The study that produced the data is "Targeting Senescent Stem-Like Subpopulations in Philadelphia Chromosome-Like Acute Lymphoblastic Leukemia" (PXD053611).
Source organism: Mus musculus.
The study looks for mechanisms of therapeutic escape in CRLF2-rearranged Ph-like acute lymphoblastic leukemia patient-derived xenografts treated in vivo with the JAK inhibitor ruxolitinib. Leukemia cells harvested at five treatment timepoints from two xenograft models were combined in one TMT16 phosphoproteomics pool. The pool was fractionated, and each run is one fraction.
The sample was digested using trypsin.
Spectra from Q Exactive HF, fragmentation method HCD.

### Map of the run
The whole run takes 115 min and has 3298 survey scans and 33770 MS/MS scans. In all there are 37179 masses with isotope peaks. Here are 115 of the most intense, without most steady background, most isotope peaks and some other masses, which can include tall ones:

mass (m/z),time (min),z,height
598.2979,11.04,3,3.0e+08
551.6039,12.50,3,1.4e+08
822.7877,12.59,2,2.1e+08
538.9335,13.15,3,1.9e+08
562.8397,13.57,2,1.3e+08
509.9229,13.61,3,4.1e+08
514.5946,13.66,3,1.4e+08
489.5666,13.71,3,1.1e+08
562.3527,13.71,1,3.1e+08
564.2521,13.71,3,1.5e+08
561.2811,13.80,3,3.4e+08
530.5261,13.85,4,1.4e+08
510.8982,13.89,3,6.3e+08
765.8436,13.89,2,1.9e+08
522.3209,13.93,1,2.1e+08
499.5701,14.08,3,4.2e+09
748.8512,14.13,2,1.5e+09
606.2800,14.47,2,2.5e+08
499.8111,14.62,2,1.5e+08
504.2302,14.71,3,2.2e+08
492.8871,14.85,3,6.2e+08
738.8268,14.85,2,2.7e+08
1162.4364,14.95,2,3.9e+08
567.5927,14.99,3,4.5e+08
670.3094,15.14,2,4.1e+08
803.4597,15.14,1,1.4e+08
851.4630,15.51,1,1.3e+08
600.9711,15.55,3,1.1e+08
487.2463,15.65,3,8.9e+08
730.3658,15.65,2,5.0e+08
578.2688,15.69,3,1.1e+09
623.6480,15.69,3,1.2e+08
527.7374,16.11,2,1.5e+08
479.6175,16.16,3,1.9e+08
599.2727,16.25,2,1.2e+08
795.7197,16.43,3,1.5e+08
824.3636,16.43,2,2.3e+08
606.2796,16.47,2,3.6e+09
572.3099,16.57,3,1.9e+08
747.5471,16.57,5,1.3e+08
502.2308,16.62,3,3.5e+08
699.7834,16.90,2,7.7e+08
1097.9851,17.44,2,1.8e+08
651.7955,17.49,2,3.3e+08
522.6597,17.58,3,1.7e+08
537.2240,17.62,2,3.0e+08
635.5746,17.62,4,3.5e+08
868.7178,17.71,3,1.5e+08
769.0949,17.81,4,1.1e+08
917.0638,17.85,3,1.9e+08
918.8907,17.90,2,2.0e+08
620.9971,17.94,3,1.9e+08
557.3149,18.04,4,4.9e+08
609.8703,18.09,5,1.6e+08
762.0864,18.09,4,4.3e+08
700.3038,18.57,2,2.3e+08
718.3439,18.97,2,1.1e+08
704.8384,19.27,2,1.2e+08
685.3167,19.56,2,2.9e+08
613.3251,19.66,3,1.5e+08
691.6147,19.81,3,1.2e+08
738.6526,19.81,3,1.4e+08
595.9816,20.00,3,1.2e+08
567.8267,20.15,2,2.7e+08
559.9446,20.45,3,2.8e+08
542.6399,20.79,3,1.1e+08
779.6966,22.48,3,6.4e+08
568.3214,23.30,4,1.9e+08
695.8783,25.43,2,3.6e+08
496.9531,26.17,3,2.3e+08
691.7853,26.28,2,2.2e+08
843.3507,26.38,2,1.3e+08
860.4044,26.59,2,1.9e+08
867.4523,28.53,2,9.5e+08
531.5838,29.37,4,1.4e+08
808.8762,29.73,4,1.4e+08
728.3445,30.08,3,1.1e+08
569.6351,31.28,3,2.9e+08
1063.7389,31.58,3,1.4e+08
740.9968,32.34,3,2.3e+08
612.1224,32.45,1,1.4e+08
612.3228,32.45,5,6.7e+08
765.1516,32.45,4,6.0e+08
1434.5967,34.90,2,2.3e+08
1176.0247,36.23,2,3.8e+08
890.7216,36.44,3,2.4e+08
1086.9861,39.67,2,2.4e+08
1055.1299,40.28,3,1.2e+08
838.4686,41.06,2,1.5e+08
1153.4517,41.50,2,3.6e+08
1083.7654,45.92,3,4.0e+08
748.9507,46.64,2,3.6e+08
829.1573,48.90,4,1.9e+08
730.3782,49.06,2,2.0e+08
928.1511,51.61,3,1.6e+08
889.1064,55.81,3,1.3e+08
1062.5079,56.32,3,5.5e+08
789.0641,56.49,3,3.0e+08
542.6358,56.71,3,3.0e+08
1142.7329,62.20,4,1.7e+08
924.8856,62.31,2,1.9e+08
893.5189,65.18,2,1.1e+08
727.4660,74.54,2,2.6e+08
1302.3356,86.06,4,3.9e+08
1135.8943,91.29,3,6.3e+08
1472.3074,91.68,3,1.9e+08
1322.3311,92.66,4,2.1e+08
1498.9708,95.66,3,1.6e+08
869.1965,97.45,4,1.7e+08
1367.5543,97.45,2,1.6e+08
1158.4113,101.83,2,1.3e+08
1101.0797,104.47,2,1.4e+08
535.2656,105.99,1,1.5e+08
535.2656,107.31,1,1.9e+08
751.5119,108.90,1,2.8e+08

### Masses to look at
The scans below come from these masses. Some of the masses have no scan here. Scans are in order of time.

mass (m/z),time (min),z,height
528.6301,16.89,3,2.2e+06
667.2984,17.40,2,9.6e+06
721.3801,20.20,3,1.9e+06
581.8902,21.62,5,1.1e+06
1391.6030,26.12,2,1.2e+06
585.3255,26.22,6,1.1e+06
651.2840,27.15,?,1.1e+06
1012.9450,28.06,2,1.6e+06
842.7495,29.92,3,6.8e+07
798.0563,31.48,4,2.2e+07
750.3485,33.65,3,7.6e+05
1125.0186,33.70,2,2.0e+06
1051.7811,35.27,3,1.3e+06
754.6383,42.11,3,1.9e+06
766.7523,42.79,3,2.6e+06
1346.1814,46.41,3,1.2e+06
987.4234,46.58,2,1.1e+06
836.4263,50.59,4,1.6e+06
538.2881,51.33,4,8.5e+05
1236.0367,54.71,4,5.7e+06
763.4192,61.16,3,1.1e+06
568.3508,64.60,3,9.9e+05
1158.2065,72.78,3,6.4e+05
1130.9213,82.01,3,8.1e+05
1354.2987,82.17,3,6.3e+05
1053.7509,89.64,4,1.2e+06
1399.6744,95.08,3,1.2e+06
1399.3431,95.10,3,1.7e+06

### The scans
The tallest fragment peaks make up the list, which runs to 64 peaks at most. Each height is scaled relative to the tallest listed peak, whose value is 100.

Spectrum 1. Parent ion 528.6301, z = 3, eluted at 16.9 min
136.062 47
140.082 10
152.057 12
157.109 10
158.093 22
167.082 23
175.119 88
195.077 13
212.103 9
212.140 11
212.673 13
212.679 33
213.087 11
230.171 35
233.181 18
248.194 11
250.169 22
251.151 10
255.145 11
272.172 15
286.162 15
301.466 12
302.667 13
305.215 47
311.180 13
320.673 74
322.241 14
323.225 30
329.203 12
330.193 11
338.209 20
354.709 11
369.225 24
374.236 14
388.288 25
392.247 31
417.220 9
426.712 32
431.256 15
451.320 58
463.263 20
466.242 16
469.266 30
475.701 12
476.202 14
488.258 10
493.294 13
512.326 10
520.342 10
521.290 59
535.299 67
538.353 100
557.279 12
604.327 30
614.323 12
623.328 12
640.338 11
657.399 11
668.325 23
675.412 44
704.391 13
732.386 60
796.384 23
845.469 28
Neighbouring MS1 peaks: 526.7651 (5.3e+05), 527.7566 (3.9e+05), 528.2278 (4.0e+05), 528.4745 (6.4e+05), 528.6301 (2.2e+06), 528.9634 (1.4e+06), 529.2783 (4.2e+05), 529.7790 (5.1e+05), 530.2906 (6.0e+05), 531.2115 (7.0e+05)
Fragment annotation:
451.320,y1
538.353,y2
675.412,y3
338.209,y3^2+
392.247,b1
521.290,b2
668.325,b3
796.384,b4
520.342,y2-H2O
657.399,y3-H2O
329.203,y3-H2O^2+
604.327,b3-CH4SO
732.386,b4-CH4SO
845.469,b5-CH4SO
493.294,a2
466.242,int. QIHS
305.215,whole tag
Call: (tmtpro)-SEM(ox)QIHSK(tmtpro)
Probability: 99%

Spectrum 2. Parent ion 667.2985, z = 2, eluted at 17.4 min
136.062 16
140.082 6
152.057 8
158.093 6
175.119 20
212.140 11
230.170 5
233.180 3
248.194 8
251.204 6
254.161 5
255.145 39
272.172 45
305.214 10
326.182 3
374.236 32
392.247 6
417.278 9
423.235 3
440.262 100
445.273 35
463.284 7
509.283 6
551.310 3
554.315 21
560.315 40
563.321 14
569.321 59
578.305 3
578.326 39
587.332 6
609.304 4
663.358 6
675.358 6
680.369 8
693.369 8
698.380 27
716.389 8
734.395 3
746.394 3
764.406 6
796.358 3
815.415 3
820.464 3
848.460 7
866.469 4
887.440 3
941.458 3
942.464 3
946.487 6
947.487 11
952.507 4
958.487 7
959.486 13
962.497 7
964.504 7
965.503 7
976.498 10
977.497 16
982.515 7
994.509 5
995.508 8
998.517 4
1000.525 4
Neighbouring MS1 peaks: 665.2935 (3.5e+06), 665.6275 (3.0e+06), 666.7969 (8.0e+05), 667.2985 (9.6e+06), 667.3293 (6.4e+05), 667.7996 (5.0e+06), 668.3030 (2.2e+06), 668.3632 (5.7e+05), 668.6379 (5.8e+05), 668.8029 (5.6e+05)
Fragment annotation:
175.119,y1
272.172,y2
440.262,y4
158.093,y1-NH3
254.161,y2-H2O
255.145,y2-NH3
326.182,y3-NH3
423.235,y4-NH3
509.283,y5-H2O
693.369,y7-H3PO4
764.406,y8-H3PO4
445.273,b2-H3PO4
796.358,b5-H3PO4
305.214,whole tag
Call: (tmtpro)-S(ph)APS(ph)SPAPR
Probability: 45%
Close rivals: (tmtpro)-S(ph)APSS(ph)PAPR 45%
The doubt is over which residue is modified.

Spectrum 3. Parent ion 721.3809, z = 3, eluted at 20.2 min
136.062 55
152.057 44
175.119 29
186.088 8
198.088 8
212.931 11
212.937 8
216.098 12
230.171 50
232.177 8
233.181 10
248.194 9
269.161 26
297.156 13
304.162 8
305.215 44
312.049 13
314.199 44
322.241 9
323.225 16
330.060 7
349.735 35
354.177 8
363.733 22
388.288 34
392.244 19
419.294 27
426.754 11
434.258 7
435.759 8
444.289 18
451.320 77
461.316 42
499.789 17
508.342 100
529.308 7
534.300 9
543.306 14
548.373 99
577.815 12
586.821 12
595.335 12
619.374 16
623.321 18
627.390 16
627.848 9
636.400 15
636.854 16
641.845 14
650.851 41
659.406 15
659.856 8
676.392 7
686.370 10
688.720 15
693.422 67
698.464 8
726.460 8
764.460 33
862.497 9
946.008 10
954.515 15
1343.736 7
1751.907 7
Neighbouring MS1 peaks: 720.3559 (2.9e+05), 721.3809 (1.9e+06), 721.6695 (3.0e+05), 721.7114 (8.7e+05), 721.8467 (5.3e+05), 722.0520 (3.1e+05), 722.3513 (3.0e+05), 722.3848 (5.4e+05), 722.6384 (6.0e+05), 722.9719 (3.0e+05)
Fragment annotation:
451.320,y1
508.342,y2
636.400,y3
693.422,y4
764.460,y5
461.316,b1
619.374,y3-NH3
676.392,y4-NH3
627.390,b3-H3PO4
314.199,b3-H3PO4^2+
726.460,b4-H3PO4
363.733,b4-H3PO4^2+
392.244,b5-H3PO4^2+
435.759,b6-H3PO4^2+
499.789,b7-H3PO4^2+
543.306,b8-H3PO4^2+
586.821,b9-H3PO4^2+
650.851,b10-H3PO4^2+
686.370,b11-H3PO4^2+
688.720,precursor-H3PO4^3+
186.088,int. GQ
198.088,int. SQ-H2O
216.098,int. SQ
305.215,whole tag
Call: (tmtpro)-RPS(ph)VGSQSSQAGQGK(tmtpro)
Probability: 99%

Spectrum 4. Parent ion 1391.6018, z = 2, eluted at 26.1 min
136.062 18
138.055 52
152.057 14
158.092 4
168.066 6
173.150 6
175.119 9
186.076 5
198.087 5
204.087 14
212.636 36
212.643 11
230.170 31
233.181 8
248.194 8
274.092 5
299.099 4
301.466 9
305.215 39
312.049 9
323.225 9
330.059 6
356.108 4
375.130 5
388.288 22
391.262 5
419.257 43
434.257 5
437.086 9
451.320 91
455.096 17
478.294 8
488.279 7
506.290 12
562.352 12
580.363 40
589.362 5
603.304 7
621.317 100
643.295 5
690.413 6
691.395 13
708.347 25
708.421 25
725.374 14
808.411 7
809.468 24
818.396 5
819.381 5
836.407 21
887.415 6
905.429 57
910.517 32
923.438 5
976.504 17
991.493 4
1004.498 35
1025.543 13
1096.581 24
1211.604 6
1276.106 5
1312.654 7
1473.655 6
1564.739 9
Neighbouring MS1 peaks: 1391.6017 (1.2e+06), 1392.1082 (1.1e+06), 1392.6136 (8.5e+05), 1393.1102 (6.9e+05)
Fragment annotation:
451.320,y1
580.363,y2
708.421,y3
809.468,y4
910.517,y5
1025.543,y6
1096.581,y7
1211.604,y8
1312.654,y9
419.257,b1
506.290,b2
621.317,b3
708.347,b4
836.407,b5
923.438,b6
562.352,y2-H2O
690.413,y3-H2O
691.395,y3-NH3
488.279,b2-H2O
603.304,b3-H2O
818.396,b5-H2O
819.381,b5-NH3
905.429,b6-H2O
1004.498,b7-H2O
391.262,a1
478.294,a2
808.411,a5
305.215,whole tag
Call: (tmtpro)-NSDSQSVS(ph)S(ph)NTDADTTQEK(tmtpro)
Probability: 70%
Close rivals: (tmtpro)-NSDSQS(ph)VS(ph)SNTDADTTQEK(tmtpro) 15%; (tmtpro)-NSDSQS(ph)VSS(ph)NTDADTTQEK(tmtpro) 10%
The doubt is over which residue is modified.

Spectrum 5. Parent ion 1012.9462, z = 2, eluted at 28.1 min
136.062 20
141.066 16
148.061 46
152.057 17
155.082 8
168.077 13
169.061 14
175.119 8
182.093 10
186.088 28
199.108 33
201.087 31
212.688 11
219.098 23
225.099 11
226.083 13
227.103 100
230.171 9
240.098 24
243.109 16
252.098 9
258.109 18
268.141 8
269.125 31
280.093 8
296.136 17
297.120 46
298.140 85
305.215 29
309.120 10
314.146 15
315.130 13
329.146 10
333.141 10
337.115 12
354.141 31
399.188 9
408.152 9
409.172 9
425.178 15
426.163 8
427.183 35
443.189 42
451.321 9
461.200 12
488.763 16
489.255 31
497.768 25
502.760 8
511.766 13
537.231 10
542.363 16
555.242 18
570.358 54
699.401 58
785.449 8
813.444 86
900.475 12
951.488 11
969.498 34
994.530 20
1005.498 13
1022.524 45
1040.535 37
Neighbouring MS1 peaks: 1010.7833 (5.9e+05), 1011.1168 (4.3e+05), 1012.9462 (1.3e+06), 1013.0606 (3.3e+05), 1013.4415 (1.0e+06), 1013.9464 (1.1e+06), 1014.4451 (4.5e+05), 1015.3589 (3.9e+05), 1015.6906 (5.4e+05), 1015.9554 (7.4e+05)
Fragment annotation:
148.061,y1
219.098,y2
333.141,y4
461.200,y5
570.358,b3
699.401,b4
813.444,b5
900.475,b6
201.087,y2-H2O
258.109,y3-H2O
315.130,y4-H2O
443.189,y5-H2O
969.498,b7-H3PO4
1040.535,b8-H3PO4
542.363,a3
785.449,a5
186.088,int. GGA
243.109,int. QGG
298.140,int. PAE
314.146,int. QGGA
329.146,int. AEQ
427.183,int. PEAE
555.242,int. PEAEQ
305.215,whole tag
Call: (tmtpro)-PPAENSS(ph)APEAEQGGAE
Probability: 95%

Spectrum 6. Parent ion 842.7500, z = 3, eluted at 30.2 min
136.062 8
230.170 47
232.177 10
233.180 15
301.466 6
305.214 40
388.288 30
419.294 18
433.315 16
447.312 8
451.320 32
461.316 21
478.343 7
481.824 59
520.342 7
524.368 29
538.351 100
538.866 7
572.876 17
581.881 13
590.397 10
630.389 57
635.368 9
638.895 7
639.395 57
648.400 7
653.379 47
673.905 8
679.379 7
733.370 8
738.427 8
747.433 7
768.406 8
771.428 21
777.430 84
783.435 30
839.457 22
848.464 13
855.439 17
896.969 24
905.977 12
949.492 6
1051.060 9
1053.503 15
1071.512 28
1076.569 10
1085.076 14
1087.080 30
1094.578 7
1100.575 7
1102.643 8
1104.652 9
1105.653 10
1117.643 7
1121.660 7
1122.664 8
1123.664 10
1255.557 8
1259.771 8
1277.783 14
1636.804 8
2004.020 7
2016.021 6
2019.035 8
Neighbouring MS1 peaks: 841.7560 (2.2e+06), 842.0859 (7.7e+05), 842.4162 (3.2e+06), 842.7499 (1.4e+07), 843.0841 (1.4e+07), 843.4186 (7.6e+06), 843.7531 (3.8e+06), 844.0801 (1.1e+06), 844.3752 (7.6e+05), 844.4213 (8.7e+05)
Fragment annotation:
451.320,y1
538.351,y2
653.379,y3
768.406,y4
855.439,y5
461.316,b1
447.312,b2^2+
520.342,y2-H2O
635.368,y3-H2O
1053.503,y7-H3PO4
1255.557,y9-H3PO4
481.824,b3-H3PO4^2+
581.881,b5-H3PO4^2+
1277.783,b6-H3PO4
639.395,b6-H3PO4^2+
679.379,b6-H2O^2+
305.214,whole tag
Call: (tmtpro)-RK(tmtpro)S(ph)LSDS(ph)ESDDSK(tmtpro)
Probability: 50%
Close rivals: (tmtpro)-RK(tmtpro)S(ph)LSDSES(ph)DDSK(tmtpro) 45%
The doubt is over which residue is modified.

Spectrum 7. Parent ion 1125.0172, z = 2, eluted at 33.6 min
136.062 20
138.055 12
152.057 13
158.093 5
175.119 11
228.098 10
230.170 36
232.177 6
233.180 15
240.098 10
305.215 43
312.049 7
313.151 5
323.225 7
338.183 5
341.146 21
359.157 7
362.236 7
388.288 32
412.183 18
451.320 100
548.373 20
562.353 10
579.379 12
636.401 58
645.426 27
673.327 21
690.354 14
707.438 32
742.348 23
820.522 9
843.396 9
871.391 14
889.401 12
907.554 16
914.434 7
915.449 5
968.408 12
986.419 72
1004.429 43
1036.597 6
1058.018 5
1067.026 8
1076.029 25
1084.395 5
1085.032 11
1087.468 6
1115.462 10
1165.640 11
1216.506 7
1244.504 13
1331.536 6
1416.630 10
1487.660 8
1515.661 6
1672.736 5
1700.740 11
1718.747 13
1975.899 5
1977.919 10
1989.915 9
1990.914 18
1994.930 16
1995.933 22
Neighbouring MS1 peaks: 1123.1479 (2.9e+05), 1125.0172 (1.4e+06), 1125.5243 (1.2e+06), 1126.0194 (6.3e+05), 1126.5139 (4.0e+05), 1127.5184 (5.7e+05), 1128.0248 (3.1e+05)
Fragment annotation:
451.320,y1
579.379,y2
636.401,y3
707.438,y4
820.522,y5
907.554,y6
1036.597,y7
1165.640,y8
359.157,b4
673.327,b7
1084.395,b10
562.353,y2-NH3
240.098,b3-H2O
341.146,b4-H2O
412.183,b5-H2O
742.348,b8-H3PO4
871.391,b9-H3PO4
986.419,b10-H3PO4
1115.462,b11-H3PO4
1244.504,b12-H3PO4
1331.536,b13-H3PO4
1515.661,b15-H3PO4
1700.740,b17-H3PO4
1076.029,precursor-H3PO4^2+
305.215,whole tag
Call: (ac)-ASGTASRS(ph)EDEESLAGQK(tmtpro)
Probability: 95%

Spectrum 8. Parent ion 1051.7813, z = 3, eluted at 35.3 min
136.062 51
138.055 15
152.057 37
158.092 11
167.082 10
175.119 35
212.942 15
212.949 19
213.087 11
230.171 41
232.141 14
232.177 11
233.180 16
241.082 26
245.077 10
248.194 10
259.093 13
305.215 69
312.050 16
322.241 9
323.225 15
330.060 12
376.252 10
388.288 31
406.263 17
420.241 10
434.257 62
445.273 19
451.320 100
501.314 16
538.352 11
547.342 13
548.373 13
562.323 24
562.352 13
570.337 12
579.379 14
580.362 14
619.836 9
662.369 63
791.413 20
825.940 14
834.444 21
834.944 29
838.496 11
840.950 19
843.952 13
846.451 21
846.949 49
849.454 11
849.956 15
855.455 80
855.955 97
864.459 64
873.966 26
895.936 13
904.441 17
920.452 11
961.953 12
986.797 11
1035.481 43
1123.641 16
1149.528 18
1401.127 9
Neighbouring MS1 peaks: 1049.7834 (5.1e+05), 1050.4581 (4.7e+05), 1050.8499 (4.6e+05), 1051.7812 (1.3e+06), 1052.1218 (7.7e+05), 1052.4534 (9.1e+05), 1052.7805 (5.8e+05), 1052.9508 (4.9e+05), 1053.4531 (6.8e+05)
Fragment annotation:
451.320,y1
579.379,y2
838.496,y5
1123.641,y7
562.323,y7^2+
619.836,y8^2+
434.257,b1
547.342,b2
662.369,b3
791.413,b4
920.452,b5
1035.481,b6
1149.528,b7
562.352,y2-NH3
406.263,a1
305.215,whole tag
Call: (tmtpro)-ELDEEDNSS(ph)S(ph)SEEDRESTAQK(tmtpro)
Probability: 20%
Close rivals: (tmtpro)-ELDEEDNSSS(ph)S(ph)EEDRESTAQK(tmtpro) 20%; (tmtpro)-ELDEEDNSS(ph)SS(ph)EEDRESTAQK(tmtpro) 15%; (tmtpro)-ELDEEDNS(ph)S(ph)SSEEDRESTAQK(tmtpro) 15%; another sequence or form 30%
The doubt is over which residue is modified.

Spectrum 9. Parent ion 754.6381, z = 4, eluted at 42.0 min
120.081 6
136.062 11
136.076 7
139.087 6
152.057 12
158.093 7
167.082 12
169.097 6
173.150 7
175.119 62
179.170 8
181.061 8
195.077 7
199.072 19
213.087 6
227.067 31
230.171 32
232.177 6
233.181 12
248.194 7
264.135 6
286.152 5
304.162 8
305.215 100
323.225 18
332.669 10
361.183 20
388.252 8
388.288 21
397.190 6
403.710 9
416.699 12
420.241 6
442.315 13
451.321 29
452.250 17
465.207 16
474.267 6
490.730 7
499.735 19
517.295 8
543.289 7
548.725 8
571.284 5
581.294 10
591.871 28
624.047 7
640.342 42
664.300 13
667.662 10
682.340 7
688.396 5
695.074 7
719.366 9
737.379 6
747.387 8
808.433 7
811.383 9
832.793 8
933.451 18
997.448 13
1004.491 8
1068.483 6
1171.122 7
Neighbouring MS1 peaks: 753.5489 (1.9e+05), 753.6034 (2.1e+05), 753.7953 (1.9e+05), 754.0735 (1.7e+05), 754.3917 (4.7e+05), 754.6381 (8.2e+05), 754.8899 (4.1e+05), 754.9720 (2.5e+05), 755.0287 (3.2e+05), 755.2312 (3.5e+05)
Fragment annotation: nothing assigned
Call: none found

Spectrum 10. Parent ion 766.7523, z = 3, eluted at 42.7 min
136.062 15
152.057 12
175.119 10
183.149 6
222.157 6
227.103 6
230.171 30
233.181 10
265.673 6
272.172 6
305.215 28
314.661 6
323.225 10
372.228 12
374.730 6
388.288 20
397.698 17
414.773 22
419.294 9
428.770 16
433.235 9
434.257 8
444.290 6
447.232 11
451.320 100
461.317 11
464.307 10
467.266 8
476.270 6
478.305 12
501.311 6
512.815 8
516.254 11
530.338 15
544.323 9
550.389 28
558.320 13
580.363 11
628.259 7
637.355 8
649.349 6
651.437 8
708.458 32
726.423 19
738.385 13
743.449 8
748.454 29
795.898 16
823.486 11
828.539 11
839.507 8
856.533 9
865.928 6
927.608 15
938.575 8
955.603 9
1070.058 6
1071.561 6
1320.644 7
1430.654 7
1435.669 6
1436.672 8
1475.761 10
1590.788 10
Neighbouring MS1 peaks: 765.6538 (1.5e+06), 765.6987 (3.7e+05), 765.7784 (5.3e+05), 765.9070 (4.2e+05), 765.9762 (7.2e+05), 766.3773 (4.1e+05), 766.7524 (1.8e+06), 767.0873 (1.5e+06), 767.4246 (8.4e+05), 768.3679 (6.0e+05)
Fragment annotation:
451.320,y1
550.389,y2
651.437,y3
708.458,y4
823.486,y5
461.317,b1
743.449,b4
372.228,b4^2+
856.533,b5
428.770,b5^2+
955.603,b6
478.305,b6^2+
558.320,b7^2+
637.355,b9^2+
1475.761,b11
738.385,b11^2+
1590.788,b12
795.898,b12^2+
501.311,b2-NH3
726.423,b4-NH3
839.507,b5-NH3
938.575,b6-NH3
865.928,b14-H2O^2+
828.539,a5
927.608,a6
305.215,whole tag
Call: (tmtpro)-RGPQLVC(cam)TGSDDGTVK(tmtpro)
Probability: 99%

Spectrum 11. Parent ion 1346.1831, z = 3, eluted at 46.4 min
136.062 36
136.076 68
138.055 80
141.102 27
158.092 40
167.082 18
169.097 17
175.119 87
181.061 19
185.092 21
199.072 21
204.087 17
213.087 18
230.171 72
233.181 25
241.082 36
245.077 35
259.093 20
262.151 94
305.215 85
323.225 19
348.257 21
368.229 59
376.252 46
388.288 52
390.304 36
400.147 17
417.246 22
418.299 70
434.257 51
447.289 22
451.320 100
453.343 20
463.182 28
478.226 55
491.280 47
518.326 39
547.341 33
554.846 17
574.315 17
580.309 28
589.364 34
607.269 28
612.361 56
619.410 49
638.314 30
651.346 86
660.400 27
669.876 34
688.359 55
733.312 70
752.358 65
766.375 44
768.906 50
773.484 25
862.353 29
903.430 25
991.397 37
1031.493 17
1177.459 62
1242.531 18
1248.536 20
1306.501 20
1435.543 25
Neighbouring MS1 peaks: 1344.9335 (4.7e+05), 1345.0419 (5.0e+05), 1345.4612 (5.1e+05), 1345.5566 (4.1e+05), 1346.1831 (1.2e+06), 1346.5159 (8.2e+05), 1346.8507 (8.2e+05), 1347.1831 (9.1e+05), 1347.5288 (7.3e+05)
Fragment annotation:
175.119,y1
262.151,y2
478.226,y4
607.269,y5
418.299,b1
547.341,b2
554.846,b4^2+
612.361,b5^2+
669.876,b6^2+
158.092,y1-NH3
733.312,y7-H3PO4
862.353,y8-H3PO4
991.397,y9-H3PO4
1177.459,y11-H3PO4
1306.501,y12-H3PO4
1435.543,y13-H3PO4
768.906,b8-H3PO4^2+
390.304,a1
305.215,whole tag
Call: (tmtpro)-IEK(tmtpro)EDDS(ph)EGEES(ph)EEEEEGEEEGS(ph)ESESR
Probability: 95%

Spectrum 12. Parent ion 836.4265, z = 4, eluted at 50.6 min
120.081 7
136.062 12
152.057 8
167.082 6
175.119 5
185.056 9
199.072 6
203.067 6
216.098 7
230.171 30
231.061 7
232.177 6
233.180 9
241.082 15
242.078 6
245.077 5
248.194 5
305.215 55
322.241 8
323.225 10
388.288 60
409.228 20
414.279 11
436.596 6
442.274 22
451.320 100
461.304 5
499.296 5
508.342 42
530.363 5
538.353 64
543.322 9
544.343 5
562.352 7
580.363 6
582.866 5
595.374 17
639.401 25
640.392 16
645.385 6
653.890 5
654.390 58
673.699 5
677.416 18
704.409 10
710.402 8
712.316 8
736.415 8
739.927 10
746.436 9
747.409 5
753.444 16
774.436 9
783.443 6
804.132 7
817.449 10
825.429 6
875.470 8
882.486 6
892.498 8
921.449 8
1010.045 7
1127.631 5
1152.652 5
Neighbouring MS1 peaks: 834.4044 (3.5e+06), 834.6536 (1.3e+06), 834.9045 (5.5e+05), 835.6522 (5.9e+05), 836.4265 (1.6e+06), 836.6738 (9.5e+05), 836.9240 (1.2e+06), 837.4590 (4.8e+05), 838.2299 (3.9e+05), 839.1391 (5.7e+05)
Fragment annotation:
451.320,y1
538.353,y2
639.401,y3
753.444,y4
882.486,y5
442.274,b1
543.322,b2
747.409,b4
875.470,b5
654.390,b6^2+
436.596,b6^3+
746.436,b8^2+
736.415,y4-NH3
645.385,b6-H2O^2+
1010.045,b13-H3PO4^2+
414.279,a1
185.056,int. DS-H2O
203.067,int. DS
216.098,int. SQ
245.077,int. ED
530.363,int. K(tmtpro)P
120.081,imm F
305.215,whole tag
Call: (tmtpro)-HTFGQK(tmtpro)PSLS(ph)TEDSQEENTSK(tmtpro)
Probability: 50%
Close rivals: (tmtpro)-HTFGQK(tmtpro)PSLST(ph)EDSQEENTSK(tmtpro) 30%; (tmtpro)-HTFGQK(tmtpro)PS(ph)LSTEDSQEENTSK(tmtpro) 10%; (tmtpro)-HTFGQK(tmtpro)PSLSTEDS(ph)QEENTSK(tmtpro) 5%
The doubt is over which residue is modified.

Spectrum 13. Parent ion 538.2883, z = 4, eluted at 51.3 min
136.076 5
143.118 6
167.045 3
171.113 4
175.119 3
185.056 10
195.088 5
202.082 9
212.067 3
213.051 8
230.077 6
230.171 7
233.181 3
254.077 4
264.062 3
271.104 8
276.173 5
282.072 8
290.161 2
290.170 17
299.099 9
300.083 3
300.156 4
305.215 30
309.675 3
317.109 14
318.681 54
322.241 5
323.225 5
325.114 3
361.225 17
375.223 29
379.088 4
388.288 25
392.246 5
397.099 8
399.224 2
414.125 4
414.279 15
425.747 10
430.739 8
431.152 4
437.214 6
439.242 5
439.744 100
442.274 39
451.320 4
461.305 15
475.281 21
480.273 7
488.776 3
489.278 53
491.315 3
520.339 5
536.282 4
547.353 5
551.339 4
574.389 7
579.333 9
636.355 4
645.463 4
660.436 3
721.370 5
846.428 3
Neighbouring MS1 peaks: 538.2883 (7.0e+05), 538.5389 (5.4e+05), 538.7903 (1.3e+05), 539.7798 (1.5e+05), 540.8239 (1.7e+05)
Fragment annotation:
442.274,b1
579.333,b2
290.170,b2^2+
636.355,b3
318.681,b3^2+
375.223,b4^2+
439.744,b5^2+
489.278,b6^2+
202.082,y2-H3PO4
317.109,y3-H3PO4
431.152,y4-H3PO4
488.776,y6-H3PO4^2+
846.428,y12-NH3^2+
309.675,b3-H2O^2+
430.739,b5-H2O^2+
480.273,b6-H2O^2+
414.279,a1
551.339,a2
143.118,int. GL-CO
171.113,int. GL
195.088,int. HG
230.077,int. ND
300.156,int. GLE
399.224,int. GLEV
437.214,int. HGLE
547.353,int. K(tmtpro)N
645.463,int. VIK(tmtpro)
660.436,int. IK(tmtpro)N
305.215,whole tag
Call: (tmtpro)-HHGLEVVIK(tmtpro)NDS(ph)N
Probability: 99%

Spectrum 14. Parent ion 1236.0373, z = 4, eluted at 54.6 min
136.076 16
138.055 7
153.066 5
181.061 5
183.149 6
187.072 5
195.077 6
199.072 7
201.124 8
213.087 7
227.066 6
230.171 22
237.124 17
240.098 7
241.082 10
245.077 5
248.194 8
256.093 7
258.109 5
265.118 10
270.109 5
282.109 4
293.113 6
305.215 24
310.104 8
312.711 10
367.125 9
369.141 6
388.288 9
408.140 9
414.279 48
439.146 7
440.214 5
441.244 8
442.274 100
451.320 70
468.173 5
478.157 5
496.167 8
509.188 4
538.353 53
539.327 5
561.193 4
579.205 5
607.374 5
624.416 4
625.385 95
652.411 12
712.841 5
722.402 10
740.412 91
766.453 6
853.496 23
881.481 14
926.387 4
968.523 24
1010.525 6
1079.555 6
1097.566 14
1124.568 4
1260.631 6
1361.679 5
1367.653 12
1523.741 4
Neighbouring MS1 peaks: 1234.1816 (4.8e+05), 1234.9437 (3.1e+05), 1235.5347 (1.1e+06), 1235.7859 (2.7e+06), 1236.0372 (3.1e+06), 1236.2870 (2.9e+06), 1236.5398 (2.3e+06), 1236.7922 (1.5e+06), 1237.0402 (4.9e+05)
Fragment annotation:
451.320,y1
538.353,y2
625.385,y3
740.412,y4
853.496,y5
968.523,y6
1097.566,y7
1260.631,y8
1361.679,y9
442.274,b1
539.327,b2
652.411,b3
766.453,b4
881.481,b5
441.244,b5^2+
1010.525,b6
1124.568,b7
1367.653,b9
712.841,b10^2+
1523.741,b11
607.374,y3-H2O
722.402,y4-H2O
1079.555,y7-H2O
414.279,a1
624.416,a3
187.072,int. EG
227.066,int. DE-H2O
237.124,int. TY-CO
240.098,int. EQ-H2O
245.077,int. DE
258.109,int. EQ
265.118,int. TY
293.113,int. YE
408.140,int. YED
440.214,int. PIND
509.188,int. TYED
136.076,imm Y
305.215,whole tag
Call: (tmtpro)-HPINDENQDGVM(ox)HSDGTGNLEEEQES(ph)EGETYEDIDSSK(tmtpro) selected as M+2
Probability: 35%
Close rivals: (tmtpro)-HPINDENQDGVM(ox)HS(ph)DGTGNLEEEQESEGETYEDIDSSK(tmtpro) selected as M+2 35%; (tmtpro)-HPINDENQDGVM(ox)HSDGT(ph)GNLEEEQESEGETYEDIDSSK(tmtpro) selected as M+2 20%
The doubt is over which residue is modified.

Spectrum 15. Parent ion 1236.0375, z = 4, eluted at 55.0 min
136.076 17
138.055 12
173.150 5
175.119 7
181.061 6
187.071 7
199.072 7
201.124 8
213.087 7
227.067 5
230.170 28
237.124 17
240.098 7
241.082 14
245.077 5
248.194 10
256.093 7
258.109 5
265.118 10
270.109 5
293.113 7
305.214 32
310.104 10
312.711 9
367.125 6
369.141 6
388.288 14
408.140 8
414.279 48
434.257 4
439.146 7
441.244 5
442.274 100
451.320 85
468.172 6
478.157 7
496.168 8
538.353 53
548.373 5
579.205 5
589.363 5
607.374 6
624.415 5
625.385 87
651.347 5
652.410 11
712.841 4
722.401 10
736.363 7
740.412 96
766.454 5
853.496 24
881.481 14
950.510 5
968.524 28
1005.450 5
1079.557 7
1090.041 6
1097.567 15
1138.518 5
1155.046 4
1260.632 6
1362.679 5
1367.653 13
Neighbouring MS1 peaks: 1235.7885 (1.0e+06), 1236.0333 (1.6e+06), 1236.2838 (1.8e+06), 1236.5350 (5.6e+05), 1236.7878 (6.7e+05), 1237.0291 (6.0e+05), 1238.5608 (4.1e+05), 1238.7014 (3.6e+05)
Fragment annotation:
451.320,y1
538.353,y2
625.385,y3
740.412,y4
853.496,y5
968.524,y6
1097.567,y7
1260.632,y8
442.274,b1
652.410,b3
766.454,b4
881.481,b5
441.244,b5^2+
1367.653,b9
712.841,b10^2+
1005.450,b15^2+
607.374,y3-H2O
722.401,y4-H2O
950.510,y6-H2O
1079.557,y7-H2O
414.279,a1
624.415,a3
187.071,int. EG
227.067,int. DE-H2O
237.124,int. TY-CO
240.098,int. EQ-H2O
245.077,int. DE
258.109,int. EQ
265.118,int. TY
293.113,int. YE
408.140,int. YED
136.076,imm Y
305.214,whole tag
Call: (tmtpro)-HPINDENQDGVM(ox)HSDGTGNLEEEQES(ph)EGETYEDIDSSK(tmtpro) selected as M+2
Probability: 45%
Close rivals: (tmtpro)-HPINDENQDGVM(ox)HSDGT(ph)GNLEEEQESEGETYEDIDSSK(tmtpro) selected as M+2 25%; (tmtpro)-HPINDENQDGVM(ox)HSDGTGNLEEEQESEGET(ph)YEDIDSSK(tmtpro) selected as M+2 10%; (tmtpro)-HPINDENQDGVM(ox)HS(ph)DGTGNLEEEQESEGETYEDIDSSK(tmtpro) selected as M+2 5%; another sequence or form 15%
The doubt is over which residue is modified.

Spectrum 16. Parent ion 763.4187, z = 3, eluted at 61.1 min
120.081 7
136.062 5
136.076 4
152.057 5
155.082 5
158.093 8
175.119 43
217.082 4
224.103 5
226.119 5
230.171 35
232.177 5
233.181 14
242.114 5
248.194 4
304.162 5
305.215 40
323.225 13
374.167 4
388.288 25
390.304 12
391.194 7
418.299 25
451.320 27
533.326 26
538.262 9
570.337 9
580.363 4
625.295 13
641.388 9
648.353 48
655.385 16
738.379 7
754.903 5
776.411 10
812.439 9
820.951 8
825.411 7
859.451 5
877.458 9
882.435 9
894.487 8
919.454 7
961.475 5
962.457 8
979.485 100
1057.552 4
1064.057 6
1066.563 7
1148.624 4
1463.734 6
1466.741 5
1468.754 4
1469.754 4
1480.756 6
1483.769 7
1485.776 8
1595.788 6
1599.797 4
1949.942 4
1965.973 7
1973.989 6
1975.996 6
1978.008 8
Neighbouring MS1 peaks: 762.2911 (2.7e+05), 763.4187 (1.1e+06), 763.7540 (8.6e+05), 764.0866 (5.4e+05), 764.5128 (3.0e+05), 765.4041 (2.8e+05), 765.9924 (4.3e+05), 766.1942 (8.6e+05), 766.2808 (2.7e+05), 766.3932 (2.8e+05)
Fragment annotation:
175.119,y1
304.162,y2
391.194,y3
538.262,y4
625.295,y5
738.379,y6
825.411,y7
882.435,y8
979.485,y9
820.951,y12^2+
418.299,b1
533.326,b2
648.353,b3
776.411,b4
877.458,b5
655.385,b6^2+
158.093,y1-NH3
374.167,y3-NH3
961.475,y9-H2O
962.457,y9-NH3
812.439,y12-NH3^2+
859.451,b5-H2O
390.304,a1
155.082,int. PG
217.082,int. SE
224.103,int. PGS-H2O
242.114,int. PGS
120.081,imm F
305.215,whole tag
Call: (tmtpro)-LDDQTK(tmtpro)PGSLSFSER
Probability: 99%

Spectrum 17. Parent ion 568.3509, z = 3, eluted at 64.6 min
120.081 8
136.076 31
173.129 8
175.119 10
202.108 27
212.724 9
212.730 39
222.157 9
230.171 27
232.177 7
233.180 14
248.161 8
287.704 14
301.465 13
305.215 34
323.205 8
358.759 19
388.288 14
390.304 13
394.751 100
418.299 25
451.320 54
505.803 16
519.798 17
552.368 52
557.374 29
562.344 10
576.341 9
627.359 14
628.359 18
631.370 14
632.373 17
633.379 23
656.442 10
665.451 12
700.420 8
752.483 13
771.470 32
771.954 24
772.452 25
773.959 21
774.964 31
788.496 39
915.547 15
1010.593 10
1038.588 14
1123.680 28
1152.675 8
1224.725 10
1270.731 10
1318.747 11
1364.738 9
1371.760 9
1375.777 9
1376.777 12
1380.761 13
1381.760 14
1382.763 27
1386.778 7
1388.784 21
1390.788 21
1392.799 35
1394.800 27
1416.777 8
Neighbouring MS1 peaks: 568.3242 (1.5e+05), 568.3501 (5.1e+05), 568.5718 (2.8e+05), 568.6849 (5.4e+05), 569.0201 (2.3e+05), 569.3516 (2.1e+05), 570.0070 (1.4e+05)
Fragment annotation:
451.320,y1
552.368,y2
665.451,y3
752.483,y4
915.547,y5
418.299,b1
287.704,b2^2+
788.496,b4
394.751,b4^2+
1038.588,b6
519.798,b6^2+
576.341,b7^2+
557.374,b2-NH3
656.442,b3-NH3
771.470,b4-NH3
390.304,a1
1010.593,a6
562.344,precursor-H2O^3+
136.076,imm Y
305.215,whole tag
Call: (tmtpro)-IRVDYSITK(tmtpro)
Probability: 99%

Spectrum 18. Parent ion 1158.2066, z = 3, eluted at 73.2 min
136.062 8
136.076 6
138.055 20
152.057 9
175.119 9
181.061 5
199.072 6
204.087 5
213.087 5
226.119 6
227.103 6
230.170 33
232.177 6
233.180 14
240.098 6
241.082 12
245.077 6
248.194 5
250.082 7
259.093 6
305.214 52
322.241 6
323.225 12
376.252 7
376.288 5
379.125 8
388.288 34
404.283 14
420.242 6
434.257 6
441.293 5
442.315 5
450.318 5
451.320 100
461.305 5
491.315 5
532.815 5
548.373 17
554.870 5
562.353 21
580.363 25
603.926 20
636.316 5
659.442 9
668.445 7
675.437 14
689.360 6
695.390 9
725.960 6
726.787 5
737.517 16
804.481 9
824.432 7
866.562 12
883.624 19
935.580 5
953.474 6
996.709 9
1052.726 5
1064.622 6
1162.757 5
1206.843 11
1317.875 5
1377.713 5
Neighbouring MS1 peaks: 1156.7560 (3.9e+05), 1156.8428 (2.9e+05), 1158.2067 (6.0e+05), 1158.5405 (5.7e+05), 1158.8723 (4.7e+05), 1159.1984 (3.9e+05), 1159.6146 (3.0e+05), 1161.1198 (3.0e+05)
Fragment annotation:
451.320,y1
883.624,y2
442.315,y2^2+
996.709,y3
1206.843,y5
603.926,y5^2+
668.445,y6^2+
725.960,y7^2+
737.517,b1
866.562,b2
1317.875,y6-H2O
659.442,y6-H2O^2+
935.580,b3-H3PO4
1064.622,b4-H3PO4
532.815,b4-H3PO4^2+
305.214,whole tag
Call: (tmtpro)-K(tmtpro)ES(ph)ES(ph)EDS(ph)S(ph)DDEPLIK(tmtpro)K(tmtpro)
Probability: 98%

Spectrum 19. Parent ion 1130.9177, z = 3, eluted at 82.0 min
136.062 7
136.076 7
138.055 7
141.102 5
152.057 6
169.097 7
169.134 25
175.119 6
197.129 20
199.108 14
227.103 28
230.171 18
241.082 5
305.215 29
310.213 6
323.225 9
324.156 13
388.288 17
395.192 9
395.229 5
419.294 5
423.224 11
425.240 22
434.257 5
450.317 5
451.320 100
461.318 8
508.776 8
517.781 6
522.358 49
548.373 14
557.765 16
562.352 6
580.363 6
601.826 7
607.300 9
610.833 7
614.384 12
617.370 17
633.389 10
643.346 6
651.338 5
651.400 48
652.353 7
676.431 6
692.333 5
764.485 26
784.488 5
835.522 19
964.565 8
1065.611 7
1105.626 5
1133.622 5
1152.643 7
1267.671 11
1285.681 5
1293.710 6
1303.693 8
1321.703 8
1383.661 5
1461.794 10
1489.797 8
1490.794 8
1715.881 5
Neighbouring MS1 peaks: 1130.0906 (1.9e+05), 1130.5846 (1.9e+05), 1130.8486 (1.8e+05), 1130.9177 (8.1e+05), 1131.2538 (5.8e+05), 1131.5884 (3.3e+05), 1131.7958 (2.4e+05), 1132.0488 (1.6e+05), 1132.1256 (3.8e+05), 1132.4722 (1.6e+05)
Fragment annotation:
451.320,y1
522.358,y2
651.400,y3
764.485,y4
835.522,y5
964.565,y6
1065.611,y7
1152.643,y8
1267.671,y9
461.318,b1
633.389,y3-H2O
617.370,b3-H3PO4
517.781,b7-H3PO4^2+
557.765,b7-H2O^2+
1133.622,b8-H3PO4
607.300,b8-H2O^2+
610.833,b9-H3PO4^2+
1321.703,b10-H3PO4
1489.797,b12-H3PO4
1715.881,b14-H3PO4
141.102,int. PA-CO
169.097,int. PA
169.134,int. PV-CO
197.129,int. PV
199.108,int. TP
227.103,int. PE
310.213,int. PVI
324.156,int. PEP
395.192,int. PAPE
423.224,int. PEPV
425.240,int. PVID
651.338,int. PEPVID
305.215,whole tag
1490.794,b12-H3PO4 13C
Call: (tmtpro)-RSS(ph)TSQTVSTPAPEPVIDSTEAIEAK(tmtpro) selected as M+1
Probability: 30%
Close rivals: (tmtpro)-RSSTSQT(ph)VSTPAPEPVIDSTEAIEAK(tmtpro) selected as M+1 25%; (tmtpro)-RS(ph)STSQTVSTPAPEPVIDSTEAIEAK(tmtpro) selected as M+1 20%; (tmtpro)-RSSTS(ph)QTVSTPAPEPVIDSTEAIEAK(tmtpro) selected as M+1 15%; another sequence or form 10%
The doubt is over which residue is modified.

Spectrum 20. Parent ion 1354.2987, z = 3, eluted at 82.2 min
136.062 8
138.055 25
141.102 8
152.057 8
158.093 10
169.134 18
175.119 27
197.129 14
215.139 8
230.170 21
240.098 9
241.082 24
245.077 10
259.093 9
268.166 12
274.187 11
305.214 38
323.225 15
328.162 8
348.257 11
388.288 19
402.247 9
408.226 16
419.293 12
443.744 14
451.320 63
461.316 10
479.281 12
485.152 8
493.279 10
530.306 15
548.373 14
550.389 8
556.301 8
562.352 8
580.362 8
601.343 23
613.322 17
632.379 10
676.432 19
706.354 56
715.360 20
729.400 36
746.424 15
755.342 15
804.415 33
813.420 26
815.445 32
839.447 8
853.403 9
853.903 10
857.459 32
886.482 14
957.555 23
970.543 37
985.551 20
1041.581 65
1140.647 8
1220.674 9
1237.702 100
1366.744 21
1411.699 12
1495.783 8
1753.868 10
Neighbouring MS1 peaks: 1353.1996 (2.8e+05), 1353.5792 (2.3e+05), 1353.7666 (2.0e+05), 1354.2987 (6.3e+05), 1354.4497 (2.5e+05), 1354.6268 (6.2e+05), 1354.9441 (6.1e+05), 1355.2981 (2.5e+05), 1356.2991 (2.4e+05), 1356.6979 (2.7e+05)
Fragment annotation:
175.119,y1
274.187,y2
402.247,y3
530.306,y4
601.343,y5
729.400,y6
857.459,y7
970.543,y8
1041.581,y9
1140.647,y10
1237.702,y11
1366.744,y12
1495.783,y13
1753.868,y15
461.316,b1
632.379,b3
746.424,b4
158.093,y1-NH3
1220.674,y11-NH3
815.445,b5-H3PO4
408.226,b5-H3PO4^2+
886.482,b6-H3PO4
443.744,b6-H3PO4^2+
985.551,b7-H3PO4
493.279,b7-H3PO4^2+
715.360,b12-H3PO4^2+
755.342,b12-H2O^2+
169.134,int. PV-CO
197.129,int. PV
241.082,int. EE-H2O
245.077,int. ED
259.093,int. EE
268.166,int. PVA
328.162,int. QQA
305.214,whole tag
Call: (tmtpro)-RGNNS(ph)AVGSNADLT(ph)IEEDEEEEPVALQQAQQVR
Probability: 50%
Close rivals: (tmtpro)-RGNNS(ph)AVGS(ph)NADLTIEEDEEEEPVALQQAQQVR 40%
The doubt is over which residue is modified.

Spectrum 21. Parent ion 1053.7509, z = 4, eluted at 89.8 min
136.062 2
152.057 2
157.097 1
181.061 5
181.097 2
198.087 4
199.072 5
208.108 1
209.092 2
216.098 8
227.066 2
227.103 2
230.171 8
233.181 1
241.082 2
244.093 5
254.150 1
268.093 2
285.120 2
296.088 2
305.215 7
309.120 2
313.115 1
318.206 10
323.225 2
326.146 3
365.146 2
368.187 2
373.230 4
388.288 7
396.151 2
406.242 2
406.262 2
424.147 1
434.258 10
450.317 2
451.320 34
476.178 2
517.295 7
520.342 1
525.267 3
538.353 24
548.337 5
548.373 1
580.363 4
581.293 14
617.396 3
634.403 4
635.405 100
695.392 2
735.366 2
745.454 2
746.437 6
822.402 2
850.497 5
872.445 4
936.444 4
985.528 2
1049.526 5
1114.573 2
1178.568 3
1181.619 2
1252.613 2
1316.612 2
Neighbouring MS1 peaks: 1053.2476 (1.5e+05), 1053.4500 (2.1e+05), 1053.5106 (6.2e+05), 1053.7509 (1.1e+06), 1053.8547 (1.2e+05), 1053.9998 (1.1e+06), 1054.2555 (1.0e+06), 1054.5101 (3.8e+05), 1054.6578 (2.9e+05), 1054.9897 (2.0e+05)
Fragment annotation:
451.320,y1
538.353,y2
635.405,y3
318.206,y3^2+
850.497,y5
434.258,b1
581.293,b2
735.366,b4
822.402,b5
936.444,b6
1049.526,b7
1178.568,b8
520.342,y2-H2O
617.396,y3-H2O
745.454,y4-H2O
746.437,y4-NH3
373.230,y4-H2O^2+
517.295,b2-CH4SO
872.445,b6-CH4SO
985.528,b7-CH4SO
1114.573,b8-CH4SO
406.262,a1
198.087,int. QS-H2O
209.092,int. PE-H2O
216.098,int. QS
227.103,int. PE
244.093,int. DQ
305.215,whole tag
Call: (tmtpro)-EM(ox)PGSNIES(ph)S(ph)PEVEERPAVLSALDQSQSQPSK(tmtpro) selected as M+1
Probability: 25%
Close rivals: (tmtpro)-EM(ox)PGSNIESS(ph)PEVEERPAVLSALDQS(ph)QSQPSK(tmtpro) selected as M+1 20%; (tmtpro)-EM(ox)PGSNIESS(ph)PEVEERPAVLS(ph)ALDQSQSQPSK(tmtpro) selected as M+1 20%; (tmtpro)-EM(ox)PGSNIES(ph)SPEVEERPAVLSALDQS(ph)QSQPSK(tmtpro) selected as M+1 5%; another sequence or form 30%
The doubt is over which residue is modified.

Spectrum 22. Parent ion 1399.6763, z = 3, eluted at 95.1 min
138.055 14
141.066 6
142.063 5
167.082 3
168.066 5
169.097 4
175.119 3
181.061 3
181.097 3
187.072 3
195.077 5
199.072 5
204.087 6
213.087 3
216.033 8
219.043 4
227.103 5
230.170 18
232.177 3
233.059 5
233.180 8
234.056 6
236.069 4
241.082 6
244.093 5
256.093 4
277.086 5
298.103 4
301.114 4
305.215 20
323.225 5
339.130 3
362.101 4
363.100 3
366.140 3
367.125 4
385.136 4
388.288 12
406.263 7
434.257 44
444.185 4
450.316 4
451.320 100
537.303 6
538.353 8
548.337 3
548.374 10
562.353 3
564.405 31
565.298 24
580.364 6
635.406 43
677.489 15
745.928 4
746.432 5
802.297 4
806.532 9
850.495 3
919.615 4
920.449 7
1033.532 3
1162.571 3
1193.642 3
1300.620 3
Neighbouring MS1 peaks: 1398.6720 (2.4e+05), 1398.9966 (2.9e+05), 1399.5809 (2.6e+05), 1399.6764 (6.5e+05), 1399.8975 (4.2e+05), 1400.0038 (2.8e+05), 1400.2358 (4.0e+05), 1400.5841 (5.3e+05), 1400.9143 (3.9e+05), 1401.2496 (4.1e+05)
Fragment annotation:
451.320,y1
538.353,y2
635.406,y3
850.495,y5
1193.642,y8
434.257,b1
565.298,b2
920.449,b6
1033.532,b7
1162.571,b8
746.432,y4-NH3
406.263,a1
537.303,a2
169.097,int. PA
227.103,int. PE
244.093,int. DQ
305.215,whole tag
Call: (tmtpro)-EMPGSNIESS(ph)PEVEERPAVLS(ph)ALDQSQSQPSK(tmtpro) selected as M+2
Probability: 35%
Close rivals: (tmtpro)-EMPGSNIES(ph)S(ph)PEVEERPAVLSALDQSQSQPSK(tmtpro) selected as M+2 30%; (tmtpro)-EMPGSNIES(ph)SPEVEERPAVLS(ph)ALDQSQSQPSK(tmtpro) selected as M+2 15%; (tmtpro)-EMPGSNIESS(ph)PEVEERPAVLSALDQS(ph)QSQPSK(tmtpro) selected as M+2 5%; another sequence or form 15%
The doubt is over which residue is modified.

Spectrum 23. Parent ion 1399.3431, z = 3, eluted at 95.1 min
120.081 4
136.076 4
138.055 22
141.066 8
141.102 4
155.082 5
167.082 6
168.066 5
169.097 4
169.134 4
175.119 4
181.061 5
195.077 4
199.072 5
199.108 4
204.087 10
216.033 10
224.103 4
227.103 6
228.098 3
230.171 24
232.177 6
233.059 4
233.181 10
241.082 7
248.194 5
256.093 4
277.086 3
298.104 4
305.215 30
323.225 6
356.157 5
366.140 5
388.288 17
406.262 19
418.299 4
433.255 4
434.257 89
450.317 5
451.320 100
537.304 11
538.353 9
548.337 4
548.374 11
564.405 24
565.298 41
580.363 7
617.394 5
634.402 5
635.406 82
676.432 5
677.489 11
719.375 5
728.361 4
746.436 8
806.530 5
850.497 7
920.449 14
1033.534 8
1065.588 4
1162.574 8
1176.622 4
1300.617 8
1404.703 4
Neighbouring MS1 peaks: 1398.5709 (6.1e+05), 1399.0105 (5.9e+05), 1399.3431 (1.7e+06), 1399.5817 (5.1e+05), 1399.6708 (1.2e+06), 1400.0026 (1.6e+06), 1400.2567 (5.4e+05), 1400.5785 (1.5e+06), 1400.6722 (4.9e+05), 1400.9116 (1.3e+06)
Fragment annotation:
451.320,y1
538.353,y2
635.406,y3
850.497,y5
1065.588,y7
434.257,b1
565.298,b2
719.375,b4
920.449,b6
1033.534,b7
1162.574,b8
617.394,y3-H2O
746.436,y4-NH3
1176.622,y8-NH3
406.262,a1
537.304,a2
141.102,int. PA-CO
155.082,int. PG
169.097,int. PA
199.108,int. PE-CO
227.103,int. PE
356.157,int. PGSN
305.215,whole tag
Call: (tmtpro)-EMPGSNIESS(ph)PEVEERPAVLS(ph)ALDQSQSQPSK(tmtpro) selected as M+1
Probability: 45%
Close rivals: (tmtpro)-EMPGSNIES(ph)S(ph)PEVEERPAVLSALDQSQSQPSK(tmtpro) selected as M+1 30%; (tmtpro)-EMPGSNIES(ph)SPEVEERPAVLS(ph)ALDQSQSQPSK(tmtpro) selected as M+1 15%
The doubt is over which residue is modified.

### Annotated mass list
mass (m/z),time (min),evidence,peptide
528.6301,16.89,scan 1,(tmtpro)-SEM(ox)QIHSK(tmtpro)
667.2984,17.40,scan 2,(tmtpro)-S(ph)APS(ph)SPAPR (site uncertain)
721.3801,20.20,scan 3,(tmtpro)-RPS(ph)VGSQSSQAGQGK(tmtpro)
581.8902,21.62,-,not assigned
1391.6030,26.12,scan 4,(tmtpro)-NSDSQSVS(ph)S(ph)NTDADTTQEK(tmtpro) (site uncertain)
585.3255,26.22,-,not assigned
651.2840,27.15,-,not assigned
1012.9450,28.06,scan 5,(tmtpro)-PPAENSS(ph)APEAEQGGAE
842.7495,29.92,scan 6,(tmtpro)-RK(tmtpro)S(ph)LSDS(ph)ESDDSK(tmtpro) (site uncertain)
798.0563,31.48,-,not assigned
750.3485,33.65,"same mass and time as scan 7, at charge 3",(ac)-ASGTASRS(ph)EDEESLAGQK(tmtpro)
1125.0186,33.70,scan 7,(ac)-ASGTASRS(ph)EDEESLAGQK(tmtpro)
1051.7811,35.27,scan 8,(tmtpro)-ELDEEDNSS(ph)S(ph)SEEDRESTAQK(tmtpro) (only a guess)
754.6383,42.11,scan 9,not assigned
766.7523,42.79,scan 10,(tmtpro)-RGPQLVC(cam)TGSDDGTVK(tmtpro)
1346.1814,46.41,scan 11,(tmtpro)-IEK(tmtpro)EDDS(ph)EGEES(ph)EEEEEGEEEGS(ph)ESESR
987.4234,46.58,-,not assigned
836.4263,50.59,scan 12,(tmtpro)-HTFGQK(tmtpro)PSLS(ph)TEDSQEENTSK(tmtpro) (site uncertain)
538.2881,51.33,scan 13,(tmtpro)-HHGLEVVIK(tmtpro)NDS(ph)N
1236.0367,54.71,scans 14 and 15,(tmtpro)-HPINDENQDGVM(ox)HSDGTGNLEEEQES(ph)EGETYEDIDSSK(tmtpro) selected as M+2 (site uncertain)
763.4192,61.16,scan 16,(tmtpro)-LDDQTK(tmtpro)PGSLSFSER
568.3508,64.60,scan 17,(tmtpro)-IRVDYSITK(tmtpro)
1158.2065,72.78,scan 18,(tmtpro)-K(tmtpro)ES(ph)ES(ph)EDS(ph)S(ph)DDEPLIK(tmtpro)K(tmtpro)
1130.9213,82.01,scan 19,(tmtpro)-RSS(ph)TSQTVSTPAPEPVIDSTEAIEAK(tmtpro) selected as M+1 (site uncertain)
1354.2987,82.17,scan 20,(tmtpro)-RGNNS(ph)AVGSNADLT(ph)IEEDEEEEPVALQQAQQVR (site uncertain)
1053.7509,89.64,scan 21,(tmtpro)-EM(ox)PGSNIES(ph)S(ph)PEVEERPAVLSALDQSQSQPSK(tmtpro) selected as M+1 (only a guess)
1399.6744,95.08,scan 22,(tmtpro)-EMPGSNIESS(ph)PEVEERPAVLS(ph)ALDQSQSQPSK(tmtpro) selected as M+2 (site uncertain)
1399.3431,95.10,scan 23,(tmtpro)-EMPGSNIESS(ph)PEVEERPAVLS(ph)ALDQSQSQPSK(tmtpro) selected as M+1 (site uncertain)